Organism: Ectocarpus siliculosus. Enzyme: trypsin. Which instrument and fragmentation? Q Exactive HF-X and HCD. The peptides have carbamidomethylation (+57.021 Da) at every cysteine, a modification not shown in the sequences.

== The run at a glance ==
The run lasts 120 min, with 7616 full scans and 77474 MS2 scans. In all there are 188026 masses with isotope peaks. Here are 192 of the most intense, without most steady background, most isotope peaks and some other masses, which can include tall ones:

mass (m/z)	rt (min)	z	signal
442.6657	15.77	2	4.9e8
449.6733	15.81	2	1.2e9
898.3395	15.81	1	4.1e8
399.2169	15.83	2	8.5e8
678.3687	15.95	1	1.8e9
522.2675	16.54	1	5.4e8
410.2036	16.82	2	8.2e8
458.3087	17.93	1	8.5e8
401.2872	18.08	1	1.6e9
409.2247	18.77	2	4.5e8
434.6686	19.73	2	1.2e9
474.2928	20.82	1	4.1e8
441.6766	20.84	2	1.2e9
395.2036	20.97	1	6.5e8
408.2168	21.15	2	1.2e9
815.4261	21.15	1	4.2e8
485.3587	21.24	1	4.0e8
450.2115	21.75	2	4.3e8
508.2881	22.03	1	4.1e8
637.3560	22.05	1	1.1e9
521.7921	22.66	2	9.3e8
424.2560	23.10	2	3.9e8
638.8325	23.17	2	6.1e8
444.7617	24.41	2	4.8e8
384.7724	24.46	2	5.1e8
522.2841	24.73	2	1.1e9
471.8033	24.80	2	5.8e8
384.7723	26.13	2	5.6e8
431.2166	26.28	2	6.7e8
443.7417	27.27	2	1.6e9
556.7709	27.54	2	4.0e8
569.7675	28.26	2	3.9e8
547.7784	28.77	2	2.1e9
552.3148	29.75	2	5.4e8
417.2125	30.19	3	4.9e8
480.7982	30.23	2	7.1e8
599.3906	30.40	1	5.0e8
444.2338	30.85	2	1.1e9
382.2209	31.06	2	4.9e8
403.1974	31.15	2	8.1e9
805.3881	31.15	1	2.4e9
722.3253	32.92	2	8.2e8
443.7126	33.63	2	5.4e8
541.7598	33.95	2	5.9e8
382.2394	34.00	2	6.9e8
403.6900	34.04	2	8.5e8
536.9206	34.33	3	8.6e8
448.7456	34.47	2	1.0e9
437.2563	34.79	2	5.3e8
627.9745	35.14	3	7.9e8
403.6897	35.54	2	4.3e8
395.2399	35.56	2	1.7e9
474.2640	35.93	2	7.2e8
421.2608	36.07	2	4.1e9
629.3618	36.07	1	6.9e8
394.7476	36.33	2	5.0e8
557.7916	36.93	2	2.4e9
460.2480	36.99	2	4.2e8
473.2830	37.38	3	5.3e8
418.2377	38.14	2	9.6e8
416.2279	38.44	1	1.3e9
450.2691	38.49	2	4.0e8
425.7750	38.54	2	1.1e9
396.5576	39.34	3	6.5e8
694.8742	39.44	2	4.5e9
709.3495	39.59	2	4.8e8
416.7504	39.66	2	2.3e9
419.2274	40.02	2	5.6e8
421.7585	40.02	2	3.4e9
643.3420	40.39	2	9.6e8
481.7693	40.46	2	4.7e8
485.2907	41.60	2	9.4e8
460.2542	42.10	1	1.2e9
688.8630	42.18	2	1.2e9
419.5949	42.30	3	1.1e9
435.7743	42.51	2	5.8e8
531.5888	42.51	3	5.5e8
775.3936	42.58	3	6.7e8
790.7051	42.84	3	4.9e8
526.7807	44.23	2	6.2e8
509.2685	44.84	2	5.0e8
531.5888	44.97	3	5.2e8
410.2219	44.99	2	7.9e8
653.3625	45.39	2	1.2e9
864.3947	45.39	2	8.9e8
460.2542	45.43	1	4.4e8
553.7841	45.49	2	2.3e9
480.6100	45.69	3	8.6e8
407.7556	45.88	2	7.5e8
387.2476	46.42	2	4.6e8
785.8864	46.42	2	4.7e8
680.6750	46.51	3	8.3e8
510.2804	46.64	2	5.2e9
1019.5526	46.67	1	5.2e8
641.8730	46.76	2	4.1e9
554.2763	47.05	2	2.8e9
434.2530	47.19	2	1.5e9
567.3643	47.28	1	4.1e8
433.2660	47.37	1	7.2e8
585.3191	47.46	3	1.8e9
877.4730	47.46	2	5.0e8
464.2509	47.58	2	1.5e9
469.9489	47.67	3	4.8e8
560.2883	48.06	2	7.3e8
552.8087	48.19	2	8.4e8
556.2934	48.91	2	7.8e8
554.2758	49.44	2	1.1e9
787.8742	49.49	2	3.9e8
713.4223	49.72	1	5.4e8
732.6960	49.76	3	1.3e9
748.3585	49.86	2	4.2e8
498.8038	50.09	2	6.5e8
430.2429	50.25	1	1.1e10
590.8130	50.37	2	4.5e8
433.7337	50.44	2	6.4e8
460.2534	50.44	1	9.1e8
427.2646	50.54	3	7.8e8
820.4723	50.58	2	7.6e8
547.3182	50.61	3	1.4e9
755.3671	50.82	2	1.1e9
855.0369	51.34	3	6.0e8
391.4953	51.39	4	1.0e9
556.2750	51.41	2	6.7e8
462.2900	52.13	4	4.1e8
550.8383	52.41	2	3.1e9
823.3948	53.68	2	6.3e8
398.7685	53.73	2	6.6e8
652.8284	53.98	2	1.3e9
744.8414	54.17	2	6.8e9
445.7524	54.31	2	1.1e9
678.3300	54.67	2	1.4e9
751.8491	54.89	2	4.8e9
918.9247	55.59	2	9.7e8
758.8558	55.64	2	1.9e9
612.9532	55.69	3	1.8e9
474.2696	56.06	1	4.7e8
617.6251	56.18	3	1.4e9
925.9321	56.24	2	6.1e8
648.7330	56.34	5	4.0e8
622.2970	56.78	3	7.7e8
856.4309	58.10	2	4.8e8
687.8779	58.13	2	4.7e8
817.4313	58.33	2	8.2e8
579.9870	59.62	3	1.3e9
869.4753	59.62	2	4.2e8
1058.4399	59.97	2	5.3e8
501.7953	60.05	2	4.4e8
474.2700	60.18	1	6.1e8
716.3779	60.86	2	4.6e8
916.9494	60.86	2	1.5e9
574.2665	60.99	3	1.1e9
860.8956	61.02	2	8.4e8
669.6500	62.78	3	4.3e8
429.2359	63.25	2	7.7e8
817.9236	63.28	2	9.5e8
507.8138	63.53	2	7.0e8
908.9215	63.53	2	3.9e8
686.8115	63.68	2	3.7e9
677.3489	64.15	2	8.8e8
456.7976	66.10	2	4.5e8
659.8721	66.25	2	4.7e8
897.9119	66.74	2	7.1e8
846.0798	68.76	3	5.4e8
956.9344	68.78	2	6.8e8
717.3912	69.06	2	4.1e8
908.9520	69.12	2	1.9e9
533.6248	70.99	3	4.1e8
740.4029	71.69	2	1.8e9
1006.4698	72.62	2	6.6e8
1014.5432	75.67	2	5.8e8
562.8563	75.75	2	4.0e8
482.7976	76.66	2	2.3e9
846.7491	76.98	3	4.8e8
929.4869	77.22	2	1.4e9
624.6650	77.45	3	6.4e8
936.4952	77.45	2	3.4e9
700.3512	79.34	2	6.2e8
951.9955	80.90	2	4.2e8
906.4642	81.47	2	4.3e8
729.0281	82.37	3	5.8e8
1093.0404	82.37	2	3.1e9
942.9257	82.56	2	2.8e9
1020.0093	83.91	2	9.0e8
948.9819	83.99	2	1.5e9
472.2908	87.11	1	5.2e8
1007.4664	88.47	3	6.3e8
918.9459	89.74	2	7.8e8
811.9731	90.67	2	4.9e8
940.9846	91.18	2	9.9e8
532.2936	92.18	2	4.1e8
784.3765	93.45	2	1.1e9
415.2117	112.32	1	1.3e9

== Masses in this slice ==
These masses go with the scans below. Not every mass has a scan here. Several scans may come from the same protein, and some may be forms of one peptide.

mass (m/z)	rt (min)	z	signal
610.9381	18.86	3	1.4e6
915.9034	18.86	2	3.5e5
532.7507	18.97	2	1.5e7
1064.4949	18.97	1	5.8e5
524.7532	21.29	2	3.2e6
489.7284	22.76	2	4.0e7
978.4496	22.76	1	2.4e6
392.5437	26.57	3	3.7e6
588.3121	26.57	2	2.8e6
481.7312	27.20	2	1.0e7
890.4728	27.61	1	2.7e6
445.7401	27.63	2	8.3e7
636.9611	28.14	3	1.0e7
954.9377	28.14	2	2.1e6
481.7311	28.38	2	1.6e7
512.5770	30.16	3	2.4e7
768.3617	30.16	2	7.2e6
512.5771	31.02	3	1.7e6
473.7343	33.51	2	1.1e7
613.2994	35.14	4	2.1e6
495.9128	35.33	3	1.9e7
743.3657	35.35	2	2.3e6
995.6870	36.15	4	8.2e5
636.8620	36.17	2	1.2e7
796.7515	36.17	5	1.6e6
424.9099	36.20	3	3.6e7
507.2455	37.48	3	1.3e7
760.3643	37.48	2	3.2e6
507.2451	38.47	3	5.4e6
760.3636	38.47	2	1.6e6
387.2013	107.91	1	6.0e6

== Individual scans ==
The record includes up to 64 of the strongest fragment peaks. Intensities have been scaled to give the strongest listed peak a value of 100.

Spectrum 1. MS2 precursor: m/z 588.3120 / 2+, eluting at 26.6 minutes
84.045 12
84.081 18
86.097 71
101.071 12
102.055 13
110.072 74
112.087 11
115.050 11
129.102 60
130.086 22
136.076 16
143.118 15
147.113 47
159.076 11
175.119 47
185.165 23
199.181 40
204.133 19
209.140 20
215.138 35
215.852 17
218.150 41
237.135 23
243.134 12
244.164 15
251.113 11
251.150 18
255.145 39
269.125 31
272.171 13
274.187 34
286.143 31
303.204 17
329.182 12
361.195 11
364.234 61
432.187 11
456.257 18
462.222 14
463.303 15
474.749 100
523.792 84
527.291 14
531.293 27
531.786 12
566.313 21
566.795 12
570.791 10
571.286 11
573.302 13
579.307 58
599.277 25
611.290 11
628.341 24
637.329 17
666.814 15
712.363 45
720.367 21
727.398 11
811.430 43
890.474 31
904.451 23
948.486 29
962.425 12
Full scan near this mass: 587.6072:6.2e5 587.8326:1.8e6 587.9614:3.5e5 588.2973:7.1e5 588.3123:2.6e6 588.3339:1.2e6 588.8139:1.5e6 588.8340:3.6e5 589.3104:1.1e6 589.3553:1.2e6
Fragment matches: imm. E-H2O = 84.05; a1 = 102.06; imm. R-NH3 = 112.09; imm. Y = 136.08; y1 = 175.12; y2-NH3 = 255.15; b2-NH3 = 269.13; y2 = 272.17; b3-NH3 = 432.19; y4 = 456.26; y9 2+ = 523.79; y5 = 527.29; p-H2O 2+ = 579.31; y6 = 628.34; b6 = 720.37; y8 = 890.47; b8 = 904.45
Peptide candidates:
* ERYVTAPSPR (99%)
Source protein: RRM domain-containing protein (Esi_0079_0044, D7G6S0)
Apparently also in the isolation window: ILHVLHDEAK, charge 2, m/z 587.83; its peaks: y1 = 147.11; y2 = 218.15; b3 = 364.23; y4 = 462.22; b4 = 463.30; y5 = 599.28; y6 = 712.36; y7 = 811.43; y8 = 948.49

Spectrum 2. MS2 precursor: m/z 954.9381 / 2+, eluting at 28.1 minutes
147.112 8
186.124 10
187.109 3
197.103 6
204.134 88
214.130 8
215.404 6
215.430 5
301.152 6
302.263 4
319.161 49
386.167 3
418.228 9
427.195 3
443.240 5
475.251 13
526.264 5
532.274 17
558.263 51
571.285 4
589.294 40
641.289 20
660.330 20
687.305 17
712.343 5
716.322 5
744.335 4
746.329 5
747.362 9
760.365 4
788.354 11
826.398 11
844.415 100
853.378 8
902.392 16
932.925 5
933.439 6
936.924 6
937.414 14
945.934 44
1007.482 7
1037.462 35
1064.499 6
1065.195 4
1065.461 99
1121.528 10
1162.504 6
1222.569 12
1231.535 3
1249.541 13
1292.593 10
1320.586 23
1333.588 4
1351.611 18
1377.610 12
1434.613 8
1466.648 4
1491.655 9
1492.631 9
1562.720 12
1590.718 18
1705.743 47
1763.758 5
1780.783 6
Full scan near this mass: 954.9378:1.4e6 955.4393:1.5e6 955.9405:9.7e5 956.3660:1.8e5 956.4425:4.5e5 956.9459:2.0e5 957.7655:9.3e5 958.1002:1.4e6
Fragment matches: y1 = 147.11; y2-H2O = 186.12; y2-NH3 = 187.11; b2-NH3 = 197.10; y2 = 204.13; b2 = 214.13; y3-H2O = 301.15; y3 = 319.16; y4 = 418.23; internal PSAGGG = 427.20; b5 = 443.24; y5 = 475.25; y6 = 532.27; b6 = 558.26; y7-H2O = 571.29; y7 = 589.29; y8 = 660.33; b7 = 687.31; b17 2+ = 746.33; y9 = 747.36; b8 = 788.35; y10-H2O = 826.40; y10 = 844.42; b19 2+ = 853.38; b10 = 902.39; p-H2O 2+ = 945.93; y11 = 1007.48; a11 = 1037.46; y12 = 1064.50; b11 = 1065.46; y13 = 1121.53; b12 = 1162.50; y14 = 1222.57; b13-H2O = 1231.54; b13 = 1249.54; a14 = 1292.59; b14 = 1320.59; y15-H2O = 1333.59; y15 = 1351.61; b15 = 1377.61; b16 = 1434.61; y16 = 1466.65; b17 = 1491.66; a18 = 1562.72; b18 = 1590.72; b19 = 1705.74
Peptide candidates:
* GRGTADETGGYPSAGGGVDGK (99%)
Source protein: RRM domain-containing protein (Esi_0079_0044, D7G6S0)

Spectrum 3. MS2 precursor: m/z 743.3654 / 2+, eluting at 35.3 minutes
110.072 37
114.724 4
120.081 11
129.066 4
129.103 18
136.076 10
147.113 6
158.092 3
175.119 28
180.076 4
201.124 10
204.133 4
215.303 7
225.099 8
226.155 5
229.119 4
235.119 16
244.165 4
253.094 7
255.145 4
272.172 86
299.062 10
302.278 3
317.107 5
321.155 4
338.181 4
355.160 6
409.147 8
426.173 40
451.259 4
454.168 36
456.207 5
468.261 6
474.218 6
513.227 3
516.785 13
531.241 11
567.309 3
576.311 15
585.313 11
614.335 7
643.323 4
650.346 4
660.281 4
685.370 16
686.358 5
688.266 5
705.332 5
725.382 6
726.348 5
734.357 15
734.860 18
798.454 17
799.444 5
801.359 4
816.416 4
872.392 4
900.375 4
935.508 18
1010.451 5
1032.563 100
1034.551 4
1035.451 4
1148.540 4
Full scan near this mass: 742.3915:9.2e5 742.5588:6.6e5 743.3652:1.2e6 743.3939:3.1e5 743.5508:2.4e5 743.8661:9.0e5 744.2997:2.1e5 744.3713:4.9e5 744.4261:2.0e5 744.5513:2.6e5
Fragment matches: imm. H = 110.07; imm. Y = 136.08; y1-NH3 = 158.09; y1 = 175.12; internal DH-CO = 225.10; internal HP = 235.12; internal DH = 253.09; b3 = 317.11; y2-NH3 = 321.16; y2 = 338.18; a4 = 426.17; y3 = 451.26; b4 = 454.17; y7 2+ = 468.26; y8 2+ = 516.79; y9 2+ = 585.31; y4 = 614.34; y5 = 685.37; p-H2O 2+ = 734.36; p-NH3 2+ = 734.86; y6 = 798.45; b7 = 801.36; b8 = 872.39; y7 = 935.51; y8 = 1032.56; b9 = 1035.45; b10 = 1148.54
Peptide candidates:
* SNDHPHLAYIYR (99%)
Source protein: RRM domain-containing protein (Esi_0079_0044, D7G6S0)

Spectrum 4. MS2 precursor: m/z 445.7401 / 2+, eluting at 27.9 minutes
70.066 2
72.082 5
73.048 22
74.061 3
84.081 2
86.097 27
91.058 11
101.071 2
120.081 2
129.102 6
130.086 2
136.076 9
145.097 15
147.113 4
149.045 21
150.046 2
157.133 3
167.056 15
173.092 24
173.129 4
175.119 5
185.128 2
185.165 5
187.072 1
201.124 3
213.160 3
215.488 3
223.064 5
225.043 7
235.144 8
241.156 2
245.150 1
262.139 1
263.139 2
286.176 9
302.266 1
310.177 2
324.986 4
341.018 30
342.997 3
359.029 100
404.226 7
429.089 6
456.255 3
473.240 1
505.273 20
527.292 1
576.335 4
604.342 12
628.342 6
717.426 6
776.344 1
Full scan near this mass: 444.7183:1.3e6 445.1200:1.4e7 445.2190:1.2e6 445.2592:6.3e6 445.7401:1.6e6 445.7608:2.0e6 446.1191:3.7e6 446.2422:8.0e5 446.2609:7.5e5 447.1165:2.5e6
Compared with scan 1, this peptide measures about 285.14 Da lighter. The peaks in common include scan 1's y1, y4, y5 and y6.
Fragment matches: imm. P = 70.07; imm. V = 72.08; imm. T = 74.06; imm. Y = 136.08; y1 = 175.12; a2 = 235.14; b2 = 263.14; y4 = 456.26; y5 = 527.29; y6 = 628.34
Peptide candidates:
* YVTAPSPR (90%)
Source protein: RRM domain-containing protein (Esi_0079_0044, D7G6S0)
Apparently also in the isolation window: TALVTGATR, charge 2, m/z 445.26; its peaks: b2 = 173.09; b3 = 286.18; y4 = 404.23; y5 = 505.27; y6 = 604.34; y7 = 717.43

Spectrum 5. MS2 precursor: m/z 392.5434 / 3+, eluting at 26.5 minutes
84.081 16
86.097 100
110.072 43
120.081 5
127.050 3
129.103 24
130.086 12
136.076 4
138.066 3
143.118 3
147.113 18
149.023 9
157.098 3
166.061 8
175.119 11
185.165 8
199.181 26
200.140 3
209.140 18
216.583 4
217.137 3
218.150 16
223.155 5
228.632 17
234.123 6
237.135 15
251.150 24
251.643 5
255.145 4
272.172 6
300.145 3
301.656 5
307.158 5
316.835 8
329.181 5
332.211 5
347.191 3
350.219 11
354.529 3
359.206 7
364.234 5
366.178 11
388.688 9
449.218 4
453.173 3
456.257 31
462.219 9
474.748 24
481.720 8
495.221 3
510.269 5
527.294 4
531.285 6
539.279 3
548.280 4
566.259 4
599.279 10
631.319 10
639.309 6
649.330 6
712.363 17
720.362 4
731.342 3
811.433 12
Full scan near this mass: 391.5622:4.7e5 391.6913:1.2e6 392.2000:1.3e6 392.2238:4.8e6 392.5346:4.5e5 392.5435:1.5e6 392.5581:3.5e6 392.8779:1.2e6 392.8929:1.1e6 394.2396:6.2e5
The same neutral mass as scan 1, in a different charge state and at about the same time. The peaks in common include scan 1's b6, y1, y2, y4 and y5.
Fragment matches: imm. Y = 136.08; y1 = 175.12; y4 2+ = 228.63; y2-NH3 = 255.15; y2 = 272.17; y3 = 359.21; b3 = 449.22; y4 = 456.26; y5-NH3 = 510.27; y5 = 527.29; b4 = 548.28; b5-H2O = 631.32; b5 = 649.33; b6 = 720.36
Peptide candidates:
* ERYVTAPSPR (99%)
Source protein: RRM domain-containing protein (Esi_0079_0044, D7G6S0)

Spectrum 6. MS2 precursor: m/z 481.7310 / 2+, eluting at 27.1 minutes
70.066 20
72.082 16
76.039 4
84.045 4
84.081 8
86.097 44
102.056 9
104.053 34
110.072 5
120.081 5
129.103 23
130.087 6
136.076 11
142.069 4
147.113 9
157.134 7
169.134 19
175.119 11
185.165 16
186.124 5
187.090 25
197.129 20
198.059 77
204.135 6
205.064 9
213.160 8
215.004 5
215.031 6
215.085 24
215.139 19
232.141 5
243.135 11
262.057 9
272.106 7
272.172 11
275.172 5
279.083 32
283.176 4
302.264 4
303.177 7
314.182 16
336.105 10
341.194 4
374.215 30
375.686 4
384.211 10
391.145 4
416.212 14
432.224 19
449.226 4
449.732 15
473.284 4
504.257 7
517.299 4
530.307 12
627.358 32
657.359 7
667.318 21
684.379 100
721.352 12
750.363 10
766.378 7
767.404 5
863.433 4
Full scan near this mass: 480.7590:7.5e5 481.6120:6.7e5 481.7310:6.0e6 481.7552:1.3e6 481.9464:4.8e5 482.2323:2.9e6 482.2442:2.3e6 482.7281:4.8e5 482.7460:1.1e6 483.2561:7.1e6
Fragment matches: imm. P = 70.07; imm. V = 72.08; imm. M = 104.05; y1 = 175.12; b2-CH4SO = 215.09; y2 = 232.14; b3-CH4SO = 272.11; b2 = 279.08; y3 = 303.18; y7 2+ = 314.18; b3 = 336.11; y4 = 374.22; y9-CH4SO 2+ = 384.21; y9 2+ = 416.21; p-CH4SO 2+ = 449.73; y5 = 473.28; y6 = 530.31; y7 = 627.36; y8 = 684.38
Peptide candidates:
* MM(+15.99)GPGVAAGR (90%)
* M(+15.99)MGPGVAAGR (5%)
Source protein: RRM domain-containing protein (Esi_0079_0044, D7G6S0)

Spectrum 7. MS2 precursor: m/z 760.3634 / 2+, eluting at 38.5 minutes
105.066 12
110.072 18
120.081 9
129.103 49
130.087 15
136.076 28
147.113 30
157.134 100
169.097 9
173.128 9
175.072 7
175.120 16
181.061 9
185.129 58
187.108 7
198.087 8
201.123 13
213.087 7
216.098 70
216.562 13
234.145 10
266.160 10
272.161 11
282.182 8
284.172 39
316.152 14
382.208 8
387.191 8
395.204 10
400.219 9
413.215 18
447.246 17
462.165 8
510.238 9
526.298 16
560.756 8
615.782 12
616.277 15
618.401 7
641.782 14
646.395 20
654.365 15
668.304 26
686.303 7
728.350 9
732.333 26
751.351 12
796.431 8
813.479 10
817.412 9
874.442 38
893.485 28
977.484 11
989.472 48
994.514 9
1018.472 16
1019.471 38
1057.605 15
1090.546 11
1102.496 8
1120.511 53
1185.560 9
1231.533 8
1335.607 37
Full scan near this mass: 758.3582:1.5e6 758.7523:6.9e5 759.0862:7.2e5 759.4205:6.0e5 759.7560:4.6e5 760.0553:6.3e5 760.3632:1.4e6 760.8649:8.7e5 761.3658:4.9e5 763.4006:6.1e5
Fragment matches: imm. H = 110.07; y1-H2O = 129.10; y1-NH3 = 130.09; imm. Y = 136.08; y1 = 147.11; a2 = 157.13; internal IS-CO = 173.13; b2 = 185.13; internal SQ-H2O = 198.09; internal IS = 201.12; internal SQ = 216.10; y2-H2O = 266.16; b3 = 272.16; y2 = 284.17; b4-H2O = 382.21; y3-H2O = 395.20; b4 = 400.22; y3 = 413.22; internal SQMN(+0.98) = 462.17; y4 = 526.30; y9 2+ = 560.76; y10-H2O 2+ = 615.78; y10-NH3 2+ = 616.28; y5 = 654.37; y11 2+ = 668.30; y7 = 874.44; y8 = 989.47; y9-H2O = 1102.50; y9 = 1120.51; y10-NH3 = 1231.53; y11 = 1335.61
Peptide candidates:
* AISQMN(+0.98)GYQIEHK (99%)
Source protein: RRM domain-containing protein (Esi_0079_0044, D7G6S0)

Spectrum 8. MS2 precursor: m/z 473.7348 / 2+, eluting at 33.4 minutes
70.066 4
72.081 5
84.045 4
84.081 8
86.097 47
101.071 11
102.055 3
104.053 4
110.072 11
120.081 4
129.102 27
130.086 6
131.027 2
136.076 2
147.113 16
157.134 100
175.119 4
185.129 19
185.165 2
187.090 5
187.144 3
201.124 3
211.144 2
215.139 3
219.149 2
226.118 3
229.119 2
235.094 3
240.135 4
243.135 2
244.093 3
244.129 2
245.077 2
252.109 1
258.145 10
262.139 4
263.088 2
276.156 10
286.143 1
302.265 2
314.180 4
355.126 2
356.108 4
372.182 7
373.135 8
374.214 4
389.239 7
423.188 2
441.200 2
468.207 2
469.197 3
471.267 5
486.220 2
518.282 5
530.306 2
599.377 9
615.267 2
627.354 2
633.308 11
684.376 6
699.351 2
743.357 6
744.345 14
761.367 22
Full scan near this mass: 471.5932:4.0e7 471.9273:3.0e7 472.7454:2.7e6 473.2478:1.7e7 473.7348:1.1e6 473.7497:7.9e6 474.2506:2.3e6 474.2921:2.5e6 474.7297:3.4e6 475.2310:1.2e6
Relative to scan 6, this peptide measures about 15.99 Da lighter. Shared peaks include scan 6's y1, y4, y6, y7, y7 2+ and y8. Moved by the same mass: scan 6's b2 to 263.09.
Fragment matches: imm. P = 70.07; imm. V = 72.08; imm. M = 104.05; y1 = 175.12; a2 = 235.09; b2-H2O = 245.08; b2 = 263.09; y7 2+ = 314.18; y4 = 374.21; y6 = 530.31; y7 = 627.35; y8 = 684.38
Peptide candidates:
* MMGPGVAAGR (90%)
Source protein: RRM domain-containing protein (Esi_0079_0044, D7G6S0)
Apparently also in the isolation window: AIQDEIEK, charge 2, m/z 473.25; its peaks: y1 = 147.11; b2 = 185.13; y2 = 276.16; y3 = 389.24; y4 = 518.28; y5 = 633.31; y6 = 761.37

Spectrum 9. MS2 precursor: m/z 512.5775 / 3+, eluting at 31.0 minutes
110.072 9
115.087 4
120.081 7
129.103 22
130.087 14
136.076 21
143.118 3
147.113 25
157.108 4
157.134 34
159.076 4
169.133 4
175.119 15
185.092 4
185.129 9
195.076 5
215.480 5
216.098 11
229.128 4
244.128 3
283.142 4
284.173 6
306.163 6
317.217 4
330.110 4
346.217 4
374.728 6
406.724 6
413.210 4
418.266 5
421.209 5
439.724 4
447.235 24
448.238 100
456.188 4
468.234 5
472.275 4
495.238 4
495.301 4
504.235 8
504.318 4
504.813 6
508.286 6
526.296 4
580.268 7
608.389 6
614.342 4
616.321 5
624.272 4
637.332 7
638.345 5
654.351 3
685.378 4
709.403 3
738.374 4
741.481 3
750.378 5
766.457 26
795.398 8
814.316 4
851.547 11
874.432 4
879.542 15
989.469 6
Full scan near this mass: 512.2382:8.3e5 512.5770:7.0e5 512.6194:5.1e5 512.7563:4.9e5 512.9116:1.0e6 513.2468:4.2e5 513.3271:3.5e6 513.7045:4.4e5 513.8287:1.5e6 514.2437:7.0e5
Compared with scan 7, this peptide measures about 16.00 Da heavier. Recurring here: scan 7's b2, y1, y2, y3, y4, y5, y7 and y8.
Fragment matches: imm. H = 110.07; y1-H2O = 129.10; y1-NH3 = 130.09; imm. Y = 136.08; y1 = 147.11; a2 = 157.13; b2 = 185.13; y2 = 284.17; y3 = 413.21; y8 2+ = 495.24; y4-H2O = 508.29; y4 = 526.30; y10-NH3 2+ = 624.27; y5-NH3 = 637.33; y5 = 654.35; y7 = 874.43; y8 = 989.47
Peptide candidates:
* AISQM(+15.99)N(+0.98)GYQIEHK (98%)
Source protein: RRM domain-containing protein (Esi_0079_0044, D7G6S0)

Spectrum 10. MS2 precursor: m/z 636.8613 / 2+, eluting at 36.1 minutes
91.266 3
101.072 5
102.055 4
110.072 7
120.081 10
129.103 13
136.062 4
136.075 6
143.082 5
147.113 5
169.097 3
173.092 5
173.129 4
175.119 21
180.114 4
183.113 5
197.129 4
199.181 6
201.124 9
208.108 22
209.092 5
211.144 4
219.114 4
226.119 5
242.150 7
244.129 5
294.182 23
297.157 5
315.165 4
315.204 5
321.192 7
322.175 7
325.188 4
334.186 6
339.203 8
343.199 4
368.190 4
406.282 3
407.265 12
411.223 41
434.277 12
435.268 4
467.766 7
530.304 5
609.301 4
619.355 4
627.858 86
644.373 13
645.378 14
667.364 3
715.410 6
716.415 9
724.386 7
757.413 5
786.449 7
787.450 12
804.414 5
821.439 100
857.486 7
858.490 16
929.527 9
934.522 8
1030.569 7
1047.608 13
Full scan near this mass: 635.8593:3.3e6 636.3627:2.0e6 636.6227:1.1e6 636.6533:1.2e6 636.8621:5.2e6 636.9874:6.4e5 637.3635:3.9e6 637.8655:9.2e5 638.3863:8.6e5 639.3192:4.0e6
Fragment matches: a1 = 101.07; imm. H = 110.07; y1 = 175.12; b2-H2O = 208.11; b2-NH3 = 209.09; internal PL = 211.14; b2 = 226.12; b3-H2O = 321.19; b3-NH3 = 322.18; y6 2+ = 334.19; b3 = 339.20; y8 2+ = 411.22; b4-H2O = 434.28; y9 2+ = 467.77; y5 = 530.30; p-H2O 2+ = 627.86; y6 = 667.36; y7 = 724.39; y8-NH3 = 804.41; y8 = 821.44; y9 = 934.52; y10 = 1047.61
Peptide candidates:
* QPLLPGHNAGLR (99%)
Source protein: RRM domain-containing protein (Esi_0079_0044, D7G6S0)
Apparently also in the isolation window: AAVTAAAAPATTVR, charge 2, m/z 635.86; its peaks: b2 = 143.08; b3 = 242.15; b4 = 343.20; y6 = 644.37; y7 = 715.41; y8 = 786.45; y9 = 857.49

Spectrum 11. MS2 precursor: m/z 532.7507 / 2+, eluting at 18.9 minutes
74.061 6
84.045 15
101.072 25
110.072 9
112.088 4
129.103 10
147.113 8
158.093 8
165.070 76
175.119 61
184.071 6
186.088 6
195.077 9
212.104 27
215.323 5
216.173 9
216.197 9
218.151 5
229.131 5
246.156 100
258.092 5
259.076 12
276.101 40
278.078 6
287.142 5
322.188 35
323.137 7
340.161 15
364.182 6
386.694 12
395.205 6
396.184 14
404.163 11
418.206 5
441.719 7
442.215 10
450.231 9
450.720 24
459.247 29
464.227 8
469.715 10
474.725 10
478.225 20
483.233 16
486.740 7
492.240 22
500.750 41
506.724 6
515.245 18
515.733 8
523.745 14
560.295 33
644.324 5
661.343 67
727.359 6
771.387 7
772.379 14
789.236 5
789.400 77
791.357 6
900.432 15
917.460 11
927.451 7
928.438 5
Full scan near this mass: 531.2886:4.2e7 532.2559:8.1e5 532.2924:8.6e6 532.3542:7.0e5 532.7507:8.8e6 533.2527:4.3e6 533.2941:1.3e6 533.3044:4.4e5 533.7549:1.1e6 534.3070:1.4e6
Fragment matches: imm. T = 74.06; imm. Q-NH3 = 84.05; imm. Q = 101.07; imm. H = 110.07; imm. R-NH3 = 112.09; y1-NH3 = 158.09; y1 = 175.12; b2-CH4SO = 212.10; b2-H2O = 258.09; b2-NH3 = 259.08; b2 = 276.10; y2 = 322.19; b3-CH4SO = 340.16; y6-NH3 2+ = 386.69; y6 2+ = 395.21; b3 = 404.16; y7-H2O 2+ = 450.23; y7-NH3 2+ = 450.72; y3 = 459.25; p-CH4SO 2+ = 500.75; p-H2O 2+ = 523.75; y4 = 560.30; y5 = 661.34; y6-H2O = 771.39; y6-NH3 = 772.38; y6 = 789.40; y7-NH3 = 900.43; y7 = 917.46
Peptide candidates:
* M(+15.99)QQTTHFR (99%)
Source protein: RRM domain-containing protein (Esi_0079_0044, D7G6S0)

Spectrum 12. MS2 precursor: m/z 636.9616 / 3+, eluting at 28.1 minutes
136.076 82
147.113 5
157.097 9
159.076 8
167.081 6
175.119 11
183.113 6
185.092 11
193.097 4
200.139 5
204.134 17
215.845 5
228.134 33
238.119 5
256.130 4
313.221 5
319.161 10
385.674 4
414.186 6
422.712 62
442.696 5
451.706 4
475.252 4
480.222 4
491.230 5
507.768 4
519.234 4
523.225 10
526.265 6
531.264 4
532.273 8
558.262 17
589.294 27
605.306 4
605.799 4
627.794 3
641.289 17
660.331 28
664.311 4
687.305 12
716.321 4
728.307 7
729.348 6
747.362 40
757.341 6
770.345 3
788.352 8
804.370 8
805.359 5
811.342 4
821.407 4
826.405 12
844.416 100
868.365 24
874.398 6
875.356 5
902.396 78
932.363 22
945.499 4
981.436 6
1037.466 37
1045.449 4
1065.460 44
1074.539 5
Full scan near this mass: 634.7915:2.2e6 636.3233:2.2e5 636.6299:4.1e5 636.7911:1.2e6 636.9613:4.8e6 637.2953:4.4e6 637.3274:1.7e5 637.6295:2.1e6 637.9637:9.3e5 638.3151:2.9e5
Same neutral mass as scan 2, in a different charge state and at about the same time. The peaks in common include scan 2's y2, y3, y5, y6, y7, y8, y9 and y10.
Fragment matches: imm. Y = 136.08; y1 = 147.11; internal GV = 157.10; internal GT = 159.08; internal PS-H2O = 167.08; internal PS = 185.09; y2 = 204.13; internal PSA-H2O = 238.12; internal PSA = 256.13; y3 = 319.16; b8-H2O 2+ = 385.67; b9-H2O 2+ = 414.19; y10 2+ = 422.71; b10-H2O 2+ = 442.70; b10 2+ = 451.71; y5 = 475.25; y6 = 532.27; b6 = 558.26; y7 = 589.29; y8 = 660.33; b7 = 687.31; y9-H2O = 729.35; y9 = 747.36; b8-H2O = 770.35; b8 = 788.35; y10-H2O = 826.41; y10 = 844.42; a10 = 874.40; b10 = 902.40; a11 = 1037.47; b11 = 1065.46
Peptide candidates:
* GRGTADETGGYPSAGGGVDGK (99%)
Source protein: RRM domain-containing protein (Esi_0079_0044, D7G6S0)

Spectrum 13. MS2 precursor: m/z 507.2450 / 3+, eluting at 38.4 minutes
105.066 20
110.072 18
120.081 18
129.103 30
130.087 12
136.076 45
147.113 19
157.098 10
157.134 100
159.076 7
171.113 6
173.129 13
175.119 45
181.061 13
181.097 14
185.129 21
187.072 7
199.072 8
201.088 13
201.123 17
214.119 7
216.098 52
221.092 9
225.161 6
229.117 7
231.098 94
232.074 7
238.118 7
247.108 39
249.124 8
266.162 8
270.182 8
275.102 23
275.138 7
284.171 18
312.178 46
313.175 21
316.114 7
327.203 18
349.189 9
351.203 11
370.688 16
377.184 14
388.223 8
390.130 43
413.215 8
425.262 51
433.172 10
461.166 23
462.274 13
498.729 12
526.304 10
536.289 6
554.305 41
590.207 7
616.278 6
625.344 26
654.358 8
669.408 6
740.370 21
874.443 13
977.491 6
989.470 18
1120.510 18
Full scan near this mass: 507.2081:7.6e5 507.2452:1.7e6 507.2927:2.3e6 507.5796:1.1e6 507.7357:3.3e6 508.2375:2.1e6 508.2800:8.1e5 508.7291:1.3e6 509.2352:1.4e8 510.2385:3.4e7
The same neutral mass as scan 7, in a different charge state and at about the same time. The peaks in common include scan 7's y1, y2, y3, y4, y5, y7, y8 and y9.
Fragment matches: imm. H = 110.07; y1-H2O = 129.10; y1-NH3 = 130.09; imm. Y = 136.08; y1 = 147.11; a2 = 157.13; b2 = 185.13; y2-H2O = 266.16; y2 = 284.17; y3 = 413.22; y4 = 526.30; y10-NH3 2+ = 616.28; y5 = 654.36; y7 = 874.44; y8 = 989.47; y9 = 1120.51
Peptide candidates:
* AISQMN(+0.98)GYQIEHK (99%)
Source protein: RRM domain-containing protein (Esi_0079_0044, D7G6S0)

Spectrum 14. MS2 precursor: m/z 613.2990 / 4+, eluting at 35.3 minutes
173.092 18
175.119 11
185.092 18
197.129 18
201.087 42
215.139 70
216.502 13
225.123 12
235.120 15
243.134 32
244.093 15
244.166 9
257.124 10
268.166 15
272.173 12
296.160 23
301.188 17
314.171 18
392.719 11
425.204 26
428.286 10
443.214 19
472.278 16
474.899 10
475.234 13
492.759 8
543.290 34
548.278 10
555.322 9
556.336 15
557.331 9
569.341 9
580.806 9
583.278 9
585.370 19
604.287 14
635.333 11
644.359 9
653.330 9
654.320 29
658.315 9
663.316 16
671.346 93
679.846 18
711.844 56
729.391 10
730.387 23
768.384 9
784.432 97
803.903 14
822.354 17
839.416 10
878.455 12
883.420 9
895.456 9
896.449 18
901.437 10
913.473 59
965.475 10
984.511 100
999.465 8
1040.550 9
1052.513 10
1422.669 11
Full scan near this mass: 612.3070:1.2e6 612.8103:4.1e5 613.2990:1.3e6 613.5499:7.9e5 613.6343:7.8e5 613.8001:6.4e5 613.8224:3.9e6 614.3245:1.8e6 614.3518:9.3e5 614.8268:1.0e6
Fragment matches: b3-H2O = 244.09; y12 3+ = 474.90; y12 3+ 13C = 475.23; y11-H2O 2+ = 654.32; y11 2+ = 663.32; y12-CH4SO 2+ = 679.85; y12 2+ = 711.84; y13 2+ = 768.38; y14 2+ = 803.90; y15 2+ = 839.42; y16 2+ = 896.45; y12 = 1422.67
Peptide candidates:
* SSSPSAAANAALPHQSLEHAM(+15.99)QTK (90%)
Source protein: RRM domain-containing protein (Esi_0079_0044, D7G6S0)
Apparently also in the isolation window: ELAEIQNQGPK, charge 2, m/z 613.82; its peaks: b2 = 243.13; y2 = 244.17; y3 = 301.19; b3 = 314.17; b4 = 443.21; y5 = 543.29; y6 = 671.35; y7 = 784.43; y8 = 913.47; y9 = 984.51

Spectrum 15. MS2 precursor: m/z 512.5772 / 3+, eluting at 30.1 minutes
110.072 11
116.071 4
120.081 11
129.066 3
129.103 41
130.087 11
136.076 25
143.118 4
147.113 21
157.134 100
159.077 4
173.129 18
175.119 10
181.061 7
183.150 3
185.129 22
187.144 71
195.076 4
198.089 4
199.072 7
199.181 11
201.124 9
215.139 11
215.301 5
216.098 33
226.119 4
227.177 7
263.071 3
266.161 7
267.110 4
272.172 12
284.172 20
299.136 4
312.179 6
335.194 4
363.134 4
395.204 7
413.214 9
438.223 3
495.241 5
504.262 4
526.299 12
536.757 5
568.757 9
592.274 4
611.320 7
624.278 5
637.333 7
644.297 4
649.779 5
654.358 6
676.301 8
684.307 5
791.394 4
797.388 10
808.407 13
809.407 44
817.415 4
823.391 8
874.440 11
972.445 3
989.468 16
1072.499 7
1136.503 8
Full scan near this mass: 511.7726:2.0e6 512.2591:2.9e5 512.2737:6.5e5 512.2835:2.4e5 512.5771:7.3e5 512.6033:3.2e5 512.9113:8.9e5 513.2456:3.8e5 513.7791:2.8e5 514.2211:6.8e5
The same precursor as scan 9. The peaks in common include that scan's y1, y2, y3, y4, y5, y7, y8 and y8 2+.
Fragment matches: imm. H = 110.07; y1-H2O = 129.10; y1-NH3 = 130.09; imm. Y = 136.08; y1 = 147.11; a2 = 157.13; internal IS-CO = 173.13; b2 = 185.13; internal SQ-H2O = 198.09; internal IS = 201.12; internal SQ = 216.10; internal M(+15.99)N(+0.98) = 263.07; y2-H2O = 266.16; internal EH = 267.11; y2 = 284.17; internal SQM(+15.99) = 363.13; y3-H2O = 395.20; y3 = 413.21; y8 2+ = 495.24; y4 = 526.30; y9-CH4SO 2+ = 536.76; y9 2+ = 568.76; y10-NH3 2+ = 624.28; y5-NH3 = 637.33; y5 = 654.36; y11 2+ = 676.30; y6 = 817.42; y7 = 874.44; y8-NH3 = 972.45; y8 = 989.47; y9 = 1136.50
Peptide candidates:
* AISQM(+15.99)N(+0.98)GYQIEHK (99%)
Source protein: RRM domain-containing protein (Esi_0079_0044, D7G6S0)

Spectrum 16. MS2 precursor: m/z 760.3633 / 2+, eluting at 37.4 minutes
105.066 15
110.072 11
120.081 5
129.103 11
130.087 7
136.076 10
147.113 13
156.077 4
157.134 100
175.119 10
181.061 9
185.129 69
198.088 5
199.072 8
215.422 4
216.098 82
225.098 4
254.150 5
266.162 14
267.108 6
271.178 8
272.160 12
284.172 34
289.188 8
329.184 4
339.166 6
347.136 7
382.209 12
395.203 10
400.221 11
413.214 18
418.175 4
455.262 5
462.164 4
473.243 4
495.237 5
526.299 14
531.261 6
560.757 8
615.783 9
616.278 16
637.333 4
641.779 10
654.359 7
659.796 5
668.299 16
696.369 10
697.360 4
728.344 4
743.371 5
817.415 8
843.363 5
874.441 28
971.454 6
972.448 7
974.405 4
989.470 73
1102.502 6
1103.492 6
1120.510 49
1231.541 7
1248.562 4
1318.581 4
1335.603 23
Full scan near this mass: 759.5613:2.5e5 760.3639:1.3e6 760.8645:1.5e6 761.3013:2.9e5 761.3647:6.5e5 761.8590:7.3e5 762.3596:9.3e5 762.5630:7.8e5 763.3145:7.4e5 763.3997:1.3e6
The same precursor as scan 7. Recurring here: that scan's y4, y5, y7, y8, y9, y9 2+, y11 and y11 2+.
Fragment matches: imm. H = 110.07; y1-H2O = 129.10; y1-NH3 = 130.09; imm. Y = 136.08; y1 = 147.11; a2 = 157.13; b2 = 185.13; internal SQ-H2O = 198.09; internal SQ = 216.10; b3-H2O = 254.15; y2-H2O = 266.16; internal EH = 267.11; b3 = 272.16; y2 = 284.17; internal ISQ = 329.18; internal SQM = 347.14; b4-H2O = 382.21; y3-H2O = 395.20; b4 = 400.22; y3 = 413.21; internal SQMN(+0.98) = 462.16; y8 2+ = 495.24; y4 = 526.30; b5 = 531.26; y9 2+ = 560.76; y10-H2O 2+ = 615.78; y10-NH3 2+ = 616.28; y5-NH3 = 637.33; y5 = 654.36; y11-NH3 2+ = 659.80; y11 2+ = 668.30; y6 = 817.42; y7 = 874.44; y8-H2O = 971.45; y8-NH3 = 972.45; y8 = 989.47; y9-H2O = 1102.50; y9-NH3 = 1103.49; y9 = 1120.51; y10-NH3 = 1231.54; y10 = 1248.56; y11-NH3 = 1318.58; y11 = 1335.60
Peptide candidates:
* AISQMN(+0.98)GYQIEHK (99%)
Source protein: RRM domain-containing protein (Esi_0079_0044, D7G6S0)

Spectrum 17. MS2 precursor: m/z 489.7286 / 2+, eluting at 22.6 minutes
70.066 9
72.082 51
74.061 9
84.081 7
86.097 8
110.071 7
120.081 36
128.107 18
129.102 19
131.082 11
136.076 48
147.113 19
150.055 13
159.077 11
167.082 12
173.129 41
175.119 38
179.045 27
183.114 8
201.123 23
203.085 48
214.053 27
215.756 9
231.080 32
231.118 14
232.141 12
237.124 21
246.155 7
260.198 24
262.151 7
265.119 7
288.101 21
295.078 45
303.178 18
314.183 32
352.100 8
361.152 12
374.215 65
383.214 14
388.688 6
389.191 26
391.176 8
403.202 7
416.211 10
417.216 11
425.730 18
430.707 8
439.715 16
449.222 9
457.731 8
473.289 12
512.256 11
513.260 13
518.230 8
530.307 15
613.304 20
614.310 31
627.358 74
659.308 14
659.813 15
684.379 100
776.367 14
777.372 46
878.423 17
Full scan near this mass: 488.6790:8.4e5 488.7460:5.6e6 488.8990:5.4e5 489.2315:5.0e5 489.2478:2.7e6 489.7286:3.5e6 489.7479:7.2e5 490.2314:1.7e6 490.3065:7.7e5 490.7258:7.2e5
Against scan 6, this peptide measures about 16.00 Da heavier. Recurring here: that scan's y3, y4, y5, y6, y7, y7 2+, y8 and y9 2+. Moved by the same mass: that scan's b2 to 295.08, b3 to 352.10.
Fragment matches: imm. P = 70.07; imm. V = 72.08; y1 = 175.12; b2-CH4SO = 231.08; y2 = 232.14; b3-CH4SO = 288.10; b2 = 295.08; y3 = 303.18; y7 2+ = 314.18; b3 = 352.10; y4 = 374.22; y9 2+ = 416.21; p-CH4SO 2+ = 457.73; y5 = 473.29; y6 = 530.31; y7 = 627.36; y8 = 684.38
Peptide candidates:
* M(+15.99)M(+15.99)GPGVAAGR (99%)
Source protein: RRM domain-containing protein (Esi_0079_0044, D7G6S0)

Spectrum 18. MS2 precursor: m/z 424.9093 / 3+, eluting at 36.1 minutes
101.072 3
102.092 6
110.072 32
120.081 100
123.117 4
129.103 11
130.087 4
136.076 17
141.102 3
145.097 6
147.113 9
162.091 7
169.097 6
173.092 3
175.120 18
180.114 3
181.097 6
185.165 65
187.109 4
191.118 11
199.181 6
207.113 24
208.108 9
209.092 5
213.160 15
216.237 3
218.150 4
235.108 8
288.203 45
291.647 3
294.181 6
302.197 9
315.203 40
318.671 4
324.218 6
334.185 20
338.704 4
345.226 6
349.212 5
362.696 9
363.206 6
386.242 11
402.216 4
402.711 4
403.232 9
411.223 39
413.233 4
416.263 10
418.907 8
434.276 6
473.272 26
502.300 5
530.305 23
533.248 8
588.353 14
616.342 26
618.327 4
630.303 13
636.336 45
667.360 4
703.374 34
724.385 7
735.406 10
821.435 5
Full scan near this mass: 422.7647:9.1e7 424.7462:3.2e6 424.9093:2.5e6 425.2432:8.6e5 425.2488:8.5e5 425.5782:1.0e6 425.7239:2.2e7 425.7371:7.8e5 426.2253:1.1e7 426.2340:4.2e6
The same neutral mass as scan 10, at another charge and at about the same time. Recurring here: that scan's y1, y5, y6, y6 2+, y7, y8 and y8 2+.
Fragment matches: a1 = 101.07; imm. H = 110.07; y1 = 175.12; b2-H2O = 208.11; b2-NH3 = 209.09; y2 = 288.20; y6 2+ = 334.19; y3 = 345.23; y7 2+ = 362.70; b7-H2O 2+ = 363.21; y8-NH3 2+ = 402.71; y8 2+ = 411.22; y4 = 416.26; p-H2O 3+ = 418.91; b4-H2O = 434.28; y5 = 530.31; b6-H2O = 588.35; y6 = 667.36; y7 = 724.39; y8 = 821.44
Peptide candidates:
* QPLLPGHNAGLR (99%)
Source protein: RRM domain-containing protein (Esi_0079_0044, D7G6S0)

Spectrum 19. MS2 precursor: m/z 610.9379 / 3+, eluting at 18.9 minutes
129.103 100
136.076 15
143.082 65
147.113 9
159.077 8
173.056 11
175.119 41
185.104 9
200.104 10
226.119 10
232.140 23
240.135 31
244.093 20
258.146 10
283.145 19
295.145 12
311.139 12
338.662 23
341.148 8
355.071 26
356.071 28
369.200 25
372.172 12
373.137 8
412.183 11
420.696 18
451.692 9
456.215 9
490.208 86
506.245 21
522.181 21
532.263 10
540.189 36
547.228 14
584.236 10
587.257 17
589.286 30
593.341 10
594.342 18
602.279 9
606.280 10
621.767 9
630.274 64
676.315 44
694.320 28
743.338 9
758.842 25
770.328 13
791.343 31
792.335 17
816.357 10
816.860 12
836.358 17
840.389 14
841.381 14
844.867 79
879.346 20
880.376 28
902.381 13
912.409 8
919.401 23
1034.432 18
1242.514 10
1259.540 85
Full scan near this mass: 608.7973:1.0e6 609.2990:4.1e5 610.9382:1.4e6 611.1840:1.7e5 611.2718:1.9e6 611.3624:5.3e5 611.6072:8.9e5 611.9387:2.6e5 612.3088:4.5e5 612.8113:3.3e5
Fragment matches: imm. Y = 136.08; b2 = 143.08; internal GD = 173.06; y1 = 175.12; y3 2+ = 185.10; b3 = 200.10; internal PQ = 226.12; y2 = 232.14; internal EK-H2O = 240.14; internal QD = 244.09; internal EK = 258.15; y5 2+ = 295.15; y6 2+ = 338.66; internal PQD = 341.15; y3 = 369.20; internal AGDE = 373.14; y8-NH3 2+ = 451.69; y4 = 532.26; internal PQDQD = 584.24; y16 3+ = 587.26; y5 = 589.29; b12 2+ = 621.77; y11 2+ = 630.27; y6 = 676.32; y12 2+ = 694.32; y13 2+ = 758.84; y7 = 791.34; y14 2+ = 816.36; y14 2+ 13C = 816.86; y15-NH3 2+ = 836.36; y15 2+ = 844.87; y8-NH3 = 902.38; b9 = 912.41; y8 = 919.40; y9 = 1034.43; b12 = 1242.51; y11 = 1259.54
Peptide candidates:
* AAGDEKPQDQDSGYHGR (99%)
Source protein: RRM domain-containing protein (Esi_0079_0044, D7G6S0)

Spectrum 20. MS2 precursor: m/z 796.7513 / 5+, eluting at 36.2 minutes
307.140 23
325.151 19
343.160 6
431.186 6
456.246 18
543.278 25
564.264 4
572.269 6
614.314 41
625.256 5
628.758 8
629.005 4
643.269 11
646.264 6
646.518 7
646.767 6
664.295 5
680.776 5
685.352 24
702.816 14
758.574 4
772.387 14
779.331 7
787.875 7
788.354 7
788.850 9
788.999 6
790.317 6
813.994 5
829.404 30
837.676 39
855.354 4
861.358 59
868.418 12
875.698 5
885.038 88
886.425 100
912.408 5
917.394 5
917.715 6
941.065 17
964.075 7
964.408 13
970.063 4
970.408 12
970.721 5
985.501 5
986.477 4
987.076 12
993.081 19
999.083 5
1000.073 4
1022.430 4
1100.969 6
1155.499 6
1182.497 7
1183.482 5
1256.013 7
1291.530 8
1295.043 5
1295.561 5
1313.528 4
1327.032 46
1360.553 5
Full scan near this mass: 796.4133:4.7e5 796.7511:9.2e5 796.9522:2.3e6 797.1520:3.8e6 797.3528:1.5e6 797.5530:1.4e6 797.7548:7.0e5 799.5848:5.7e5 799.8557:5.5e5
Fragment matches: internal PASS = 343.16; y4 = 456.25; y5 = 543.28; b6 = 572.27; y6 = 614.31; b18 3+ = 643.27; y7 = 685.35; y8 = 772.39; y9 = 829.40; b23 3+ = 837.68; b24 3+ = 861.36; y10-H2O = 868.42; b25 3+ = 885.04; y10 = 886.43; b9 = 912.41; b26 3+ = 917.39; b27 3+ = 941.07; b18 2+ = 964.41; b28 3+ = 970.06; y11 = 985.50; b29 3+ = 999.08; b21 2+ = 1100.97; b11 = 1155.50; b22 2+ = 1182.50; b23 2+ = 1256.01; b24 2+ = 1291.53; b25 2+ = 1327.03
Peptide candidates:
* AAGDEKPQDQDSGYHGRDDSAYM(+15.99)AAPASSVGGSAASPDPK (99%)
Source protein: RRM domain-containing protein (Esi_0079_0044, D7G6S0)

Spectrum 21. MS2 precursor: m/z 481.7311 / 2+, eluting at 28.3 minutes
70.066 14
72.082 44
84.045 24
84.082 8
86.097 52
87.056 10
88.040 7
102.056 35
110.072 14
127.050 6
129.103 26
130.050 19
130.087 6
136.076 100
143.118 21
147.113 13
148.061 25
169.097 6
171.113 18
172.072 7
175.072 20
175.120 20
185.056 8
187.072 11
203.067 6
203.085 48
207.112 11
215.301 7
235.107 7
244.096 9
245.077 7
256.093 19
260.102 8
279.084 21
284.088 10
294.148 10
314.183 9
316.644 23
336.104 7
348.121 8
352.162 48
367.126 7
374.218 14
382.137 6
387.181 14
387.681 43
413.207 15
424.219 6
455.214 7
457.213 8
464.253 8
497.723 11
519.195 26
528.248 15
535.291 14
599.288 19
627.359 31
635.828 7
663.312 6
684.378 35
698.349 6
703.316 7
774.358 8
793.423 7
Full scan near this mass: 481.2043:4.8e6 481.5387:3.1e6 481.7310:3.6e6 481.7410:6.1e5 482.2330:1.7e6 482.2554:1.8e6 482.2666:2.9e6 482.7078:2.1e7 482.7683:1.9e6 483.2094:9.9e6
Fragment matches: imm. P = 70.07; imm. V = 72.08; y1 = 175.12; b2 = 279.08; y7 2+ = 314.18; b3 = 336.10; y4 = 374.22; y7 = 627.36; y8 = 684.38
Peptide candidates:
* M(+15.99)MGPGVAAGR (50%)
* MM(+15.99)GPGVAAGR (40%)
Source protein: RRM domain-containing protein (Esi_0079_0044, D7G6S0)

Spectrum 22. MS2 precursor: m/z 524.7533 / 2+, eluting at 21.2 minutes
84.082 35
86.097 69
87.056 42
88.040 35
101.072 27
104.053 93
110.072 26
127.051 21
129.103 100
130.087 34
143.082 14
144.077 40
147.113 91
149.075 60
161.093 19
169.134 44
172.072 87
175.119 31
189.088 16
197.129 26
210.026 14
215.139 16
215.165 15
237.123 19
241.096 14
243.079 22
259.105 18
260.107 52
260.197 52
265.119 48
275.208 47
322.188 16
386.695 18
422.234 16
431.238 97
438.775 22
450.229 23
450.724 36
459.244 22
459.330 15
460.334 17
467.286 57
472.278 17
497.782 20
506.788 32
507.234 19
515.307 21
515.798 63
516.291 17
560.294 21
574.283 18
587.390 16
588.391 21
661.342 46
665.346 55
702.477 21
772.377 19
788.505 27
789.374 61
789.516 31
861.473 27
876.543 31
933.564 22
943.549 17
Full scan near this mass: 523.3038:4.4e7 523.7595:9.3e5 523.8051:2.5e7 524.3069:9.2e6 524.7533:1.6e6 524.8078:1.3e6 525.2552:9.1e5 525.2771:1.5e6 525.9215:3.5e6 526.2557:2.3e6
Compared with scan 11, the neutral mass is about 15.99 Da lighter. The peaks in common include that scan's y1, y2, y3, y4 and y5. Shifted by that mass: scan 11's b2 to 260.11.
Fragment matches: imm. Q = 101.07; imm. M = 104.05; imm. H = 110.07; y1 = 175.12; b2-NH3 = 243.08; b2 = 260.11; y2 = 322.19; y6-NH3 2+ = 386.70; y7-H2O 2+ = 450.23; y7-NH3 2+ = 450.72; y3 = 459.24; y4 = 560.29; y5 = 661.34; y6-NH3 = 772.38
Peptide candidates:
* MQQTTHFR (99%)
Source protein: RRM domain-containing protein (Esi_0079_0044, D7G6S0)

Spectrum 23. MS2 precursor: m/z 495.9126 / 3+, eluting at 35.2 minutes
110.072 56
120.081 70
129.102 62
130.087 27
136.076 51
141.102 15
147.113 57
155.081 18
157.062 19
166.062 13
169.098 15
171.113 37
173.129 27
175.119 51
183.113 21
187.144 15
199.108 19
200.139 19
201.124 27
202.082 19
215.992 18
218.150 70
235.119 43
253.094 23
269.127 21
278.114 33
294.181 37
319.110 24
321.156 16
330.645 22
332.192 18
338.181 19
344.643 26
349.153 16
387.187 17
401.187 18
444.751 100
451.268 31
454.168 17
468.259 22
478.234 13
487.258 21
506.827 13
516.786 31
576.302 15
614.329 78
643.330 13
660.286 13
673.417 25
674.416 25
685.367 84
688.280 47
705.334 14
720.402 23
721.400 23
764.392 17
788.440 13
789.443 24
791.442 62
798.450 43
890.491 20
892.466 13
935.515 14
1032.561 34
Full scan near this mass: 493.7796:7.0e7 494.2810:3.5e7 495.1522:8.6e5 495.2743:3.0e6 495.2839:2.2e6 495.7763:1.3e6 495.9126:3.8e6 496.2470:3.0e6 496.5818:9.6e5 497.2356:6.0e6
The same neutral mass as scan 3, at another charge and at about the same time. The peaks in common include that scan's y3, y4, y5, y6, y7, y7 2+, y8 and y8 2+.
Fragment matches: imm. H = 110.07; imm. Y = 136.08; y1 = 175.12; b2 = 202.08; y2-NH3 = 321.16; y2 = 338.18; b6 2+ = 344.64; b7 2+ = 401.19; y3 = 451.27; b4 = 454.17; y7 2+ = 468.26; y8 2+ = 516.79; y4 = 614.33; a6 = 660.29; y5 = 685.37; b6 = 688.28; y6 = 798.45; y7 = 935.52; y8 = 1032.56
Peptide candidates:
* SNDHPHLAYIYR (99%)
Source protein: RRM domain-containing protein (Esi_0079_0044, D7G6S0)

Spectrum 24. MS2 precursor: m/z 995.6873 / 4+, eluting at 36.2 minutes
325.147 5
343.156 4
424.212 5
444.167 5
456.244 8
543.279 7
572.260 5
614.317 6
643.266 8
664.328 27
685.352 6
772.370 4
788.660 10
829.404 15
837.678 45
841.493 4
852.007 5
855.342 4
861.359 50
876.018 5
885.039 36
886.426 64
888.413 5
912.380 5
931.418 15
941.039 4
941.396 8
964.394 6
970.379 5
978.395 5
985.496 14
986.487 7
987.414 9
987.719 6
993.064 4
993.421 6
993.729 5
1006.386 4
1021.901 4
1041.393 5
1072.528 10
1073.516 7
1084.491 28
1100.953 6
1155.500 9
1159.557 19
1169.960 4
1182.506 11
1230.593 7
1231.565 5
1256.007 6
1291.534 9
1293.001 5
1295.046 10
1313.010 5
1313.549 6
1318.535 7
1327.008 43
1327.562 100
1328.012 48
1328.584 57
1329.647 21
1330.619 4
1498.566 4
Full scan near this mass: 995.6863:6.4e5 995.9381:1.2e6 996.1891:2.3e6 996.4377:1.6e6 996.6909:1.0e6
Same neutral mass as scan 20, in a different charge state and at about the same time. The peaks in common include scan 20's y4, y5, y6, y7, y8, y9, y10 and y11.
Fragment matches: b5 = 444.17; y4 = 456.24; y5 = 543.28; b6 = 572.26; y6 = 614.32; b18 3+ = 643.27; y15 2+ = 664.33; y7 = 685.35; y8 = 772.37; b22 3+ = 788.66; y9 = 829.40; b23 3+ = 837.68; b24 3+ = 861.36; b25 3+ = 885.04; y10 = 886.43; b18 2+ = 964.39; y11 = 985.50; y12 = 1072.53; y23 2+ = 1084.49; b21 2+ = 1100.95; b11 = 1155.50; y13 = 1159.56; b22 2+ = 1182.51; y14 = 1230.59; b23 2+ = 1256.01; b24 2+ = 1291.53; b25-NH3 2+ = 1318.54
Peptide candidates:
* AAGDEKPQDQDSGYHGRDDSAYM(+15.99)AAPASSVGGSAASPDPK (99%)
Source protein: RRM domain-containing protein (Esi_0079_0044, D7G6S0)

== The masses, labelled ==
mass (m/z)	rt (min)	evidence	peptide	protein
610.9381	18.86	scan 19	AAGDEKPQDQDSGYHGR	RRM domain-containing protein (D7G6S0)
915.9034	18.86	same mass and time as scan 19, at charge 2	AAGDEKPQDQDSGYHGR	RRM domain-containing protein (D7G6S0)
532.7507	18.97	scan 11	M(+15.99)QQTTHFR	RRM domain-containing protein (D7G6S0)
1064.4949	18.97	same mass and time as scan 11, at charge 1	M(+15.99)QQTTHFR	RRM domain-containing protein (D7G6S0)
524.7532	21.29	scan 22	MQQTTHFR	RRM domain-containing protein (D7G6S0)
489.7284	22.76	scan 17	M(+15.99)M(+15.99)GPGVAAGR	RRM domain-containing protein (D7G6S0)
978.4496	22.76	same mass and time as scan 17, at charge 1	M(+15.99)M(+15.99)GPGVAAGR	RRM domain-containing protein (D7G6S0)
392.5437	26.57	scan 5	ERYVTAPSPR	RRM domain-containing protein (D7G6S0)
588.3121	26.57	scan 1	ERYVTAPSPR	RRM domain-containing protein (D7G6S0)
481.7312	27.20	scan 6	MM(+15.99)GPGVAAGR (site uncertain)	RRM domain-containing protein (D7G6S0)
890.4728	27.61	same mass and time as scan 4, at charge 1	YVTAPSPR	RRM domain-containing protein (D7G6S0)
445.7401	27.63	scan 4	YVTAPSPR	RRM domain-containing protein (D7G6S0)
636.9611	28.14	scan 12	GRGTADETGGYPSAGGGVDGK	RRM domain-containing protein (D7G6S0)
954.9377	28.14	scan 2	GRGTADETGGYPSAGGGVDGK	RRM domain-containing protein (D7G6S0)
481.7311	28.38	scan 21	M(+15.99)MGPGVAAGR (site uncertain)	RRM domain-containing protein (D7G6S0)
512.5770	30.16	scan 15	AISQM(+15.99)N(+0.98)GYQIEHK	RRM domain-containing protein (D7G6S0)
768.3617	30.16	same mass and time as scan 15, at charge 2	AISQM(+15.99)N(+0.98)GYQIEHK	RRM domain-containing protein (D7G6S0)
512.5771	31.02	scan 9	AISQM(+15.99)N(+0.98)GYQIEHK	RRM domain-containing protein (D7G6S0)
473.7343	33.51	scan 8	MMGPGVAAGR	RRM domain-containing protein (D7G6S0)
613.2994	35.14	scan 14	SSSPSAAANAALPHQSLEHAM(+15.99)QTK	RRM domain-containing protein (D7G6S0)
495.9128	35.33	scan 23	SNDHPHLAYIYR	RRM domain-containing protein (D7G6S0)
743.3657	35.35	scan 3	SNDHPHLAYIYR	RRM domain-containing protein (D7G6S0)
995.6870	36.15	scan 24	AAGDEKPQDQDSGYHGRDDSAYM(+15.99)AAPASSVGGSAASPDPK	RRM domain-containing protein (D7G6S0)
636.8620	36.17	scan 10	QPLLPGHNAGLR	RRM domain-containing protein (D7G6S0)
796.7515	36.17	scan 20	AAGDEKPQDQDSGYHGRDDSAYM(+15.99)AAPASSVGGSAASPDPK	RRM domain-containing protein (D7G6S0)
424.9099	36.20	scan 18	QPLLPGHNAGLR	RRM domain-containing protein (D7G6S0)
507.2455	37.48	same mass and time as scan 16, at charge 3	AISQMN(+0.98)GYQIEHK	RRM domain-containing protein (D7G6S0)
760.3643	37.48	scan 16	AISQMN(+0.98)GYQIEHK	RRM domain-containing protein (D7G6S0)
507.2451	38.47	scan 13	AISQMN(+0.98)GYQIEHK	RRM domain-containing protein (D7G6S0)
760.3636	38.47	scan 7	AISQMN(+0.98)GYQIEHK	RRM domain-containing protein (D7G6S0)
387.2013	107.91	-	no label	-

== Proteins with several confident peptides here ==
- Scans 1, 2, 3, 4, 5, 6, 7, 8, 9, 10, 11, 12, 13, 14, 15, 16, 17, 18, 19, 20, 21, 22, 23 and 24: 11 peptides of RRM domain-containing protein (Esi_0079_0044, D7G6S0). These scans cover residues 218-230, 243-282, 358-430 and 437-460 of its 473 residues.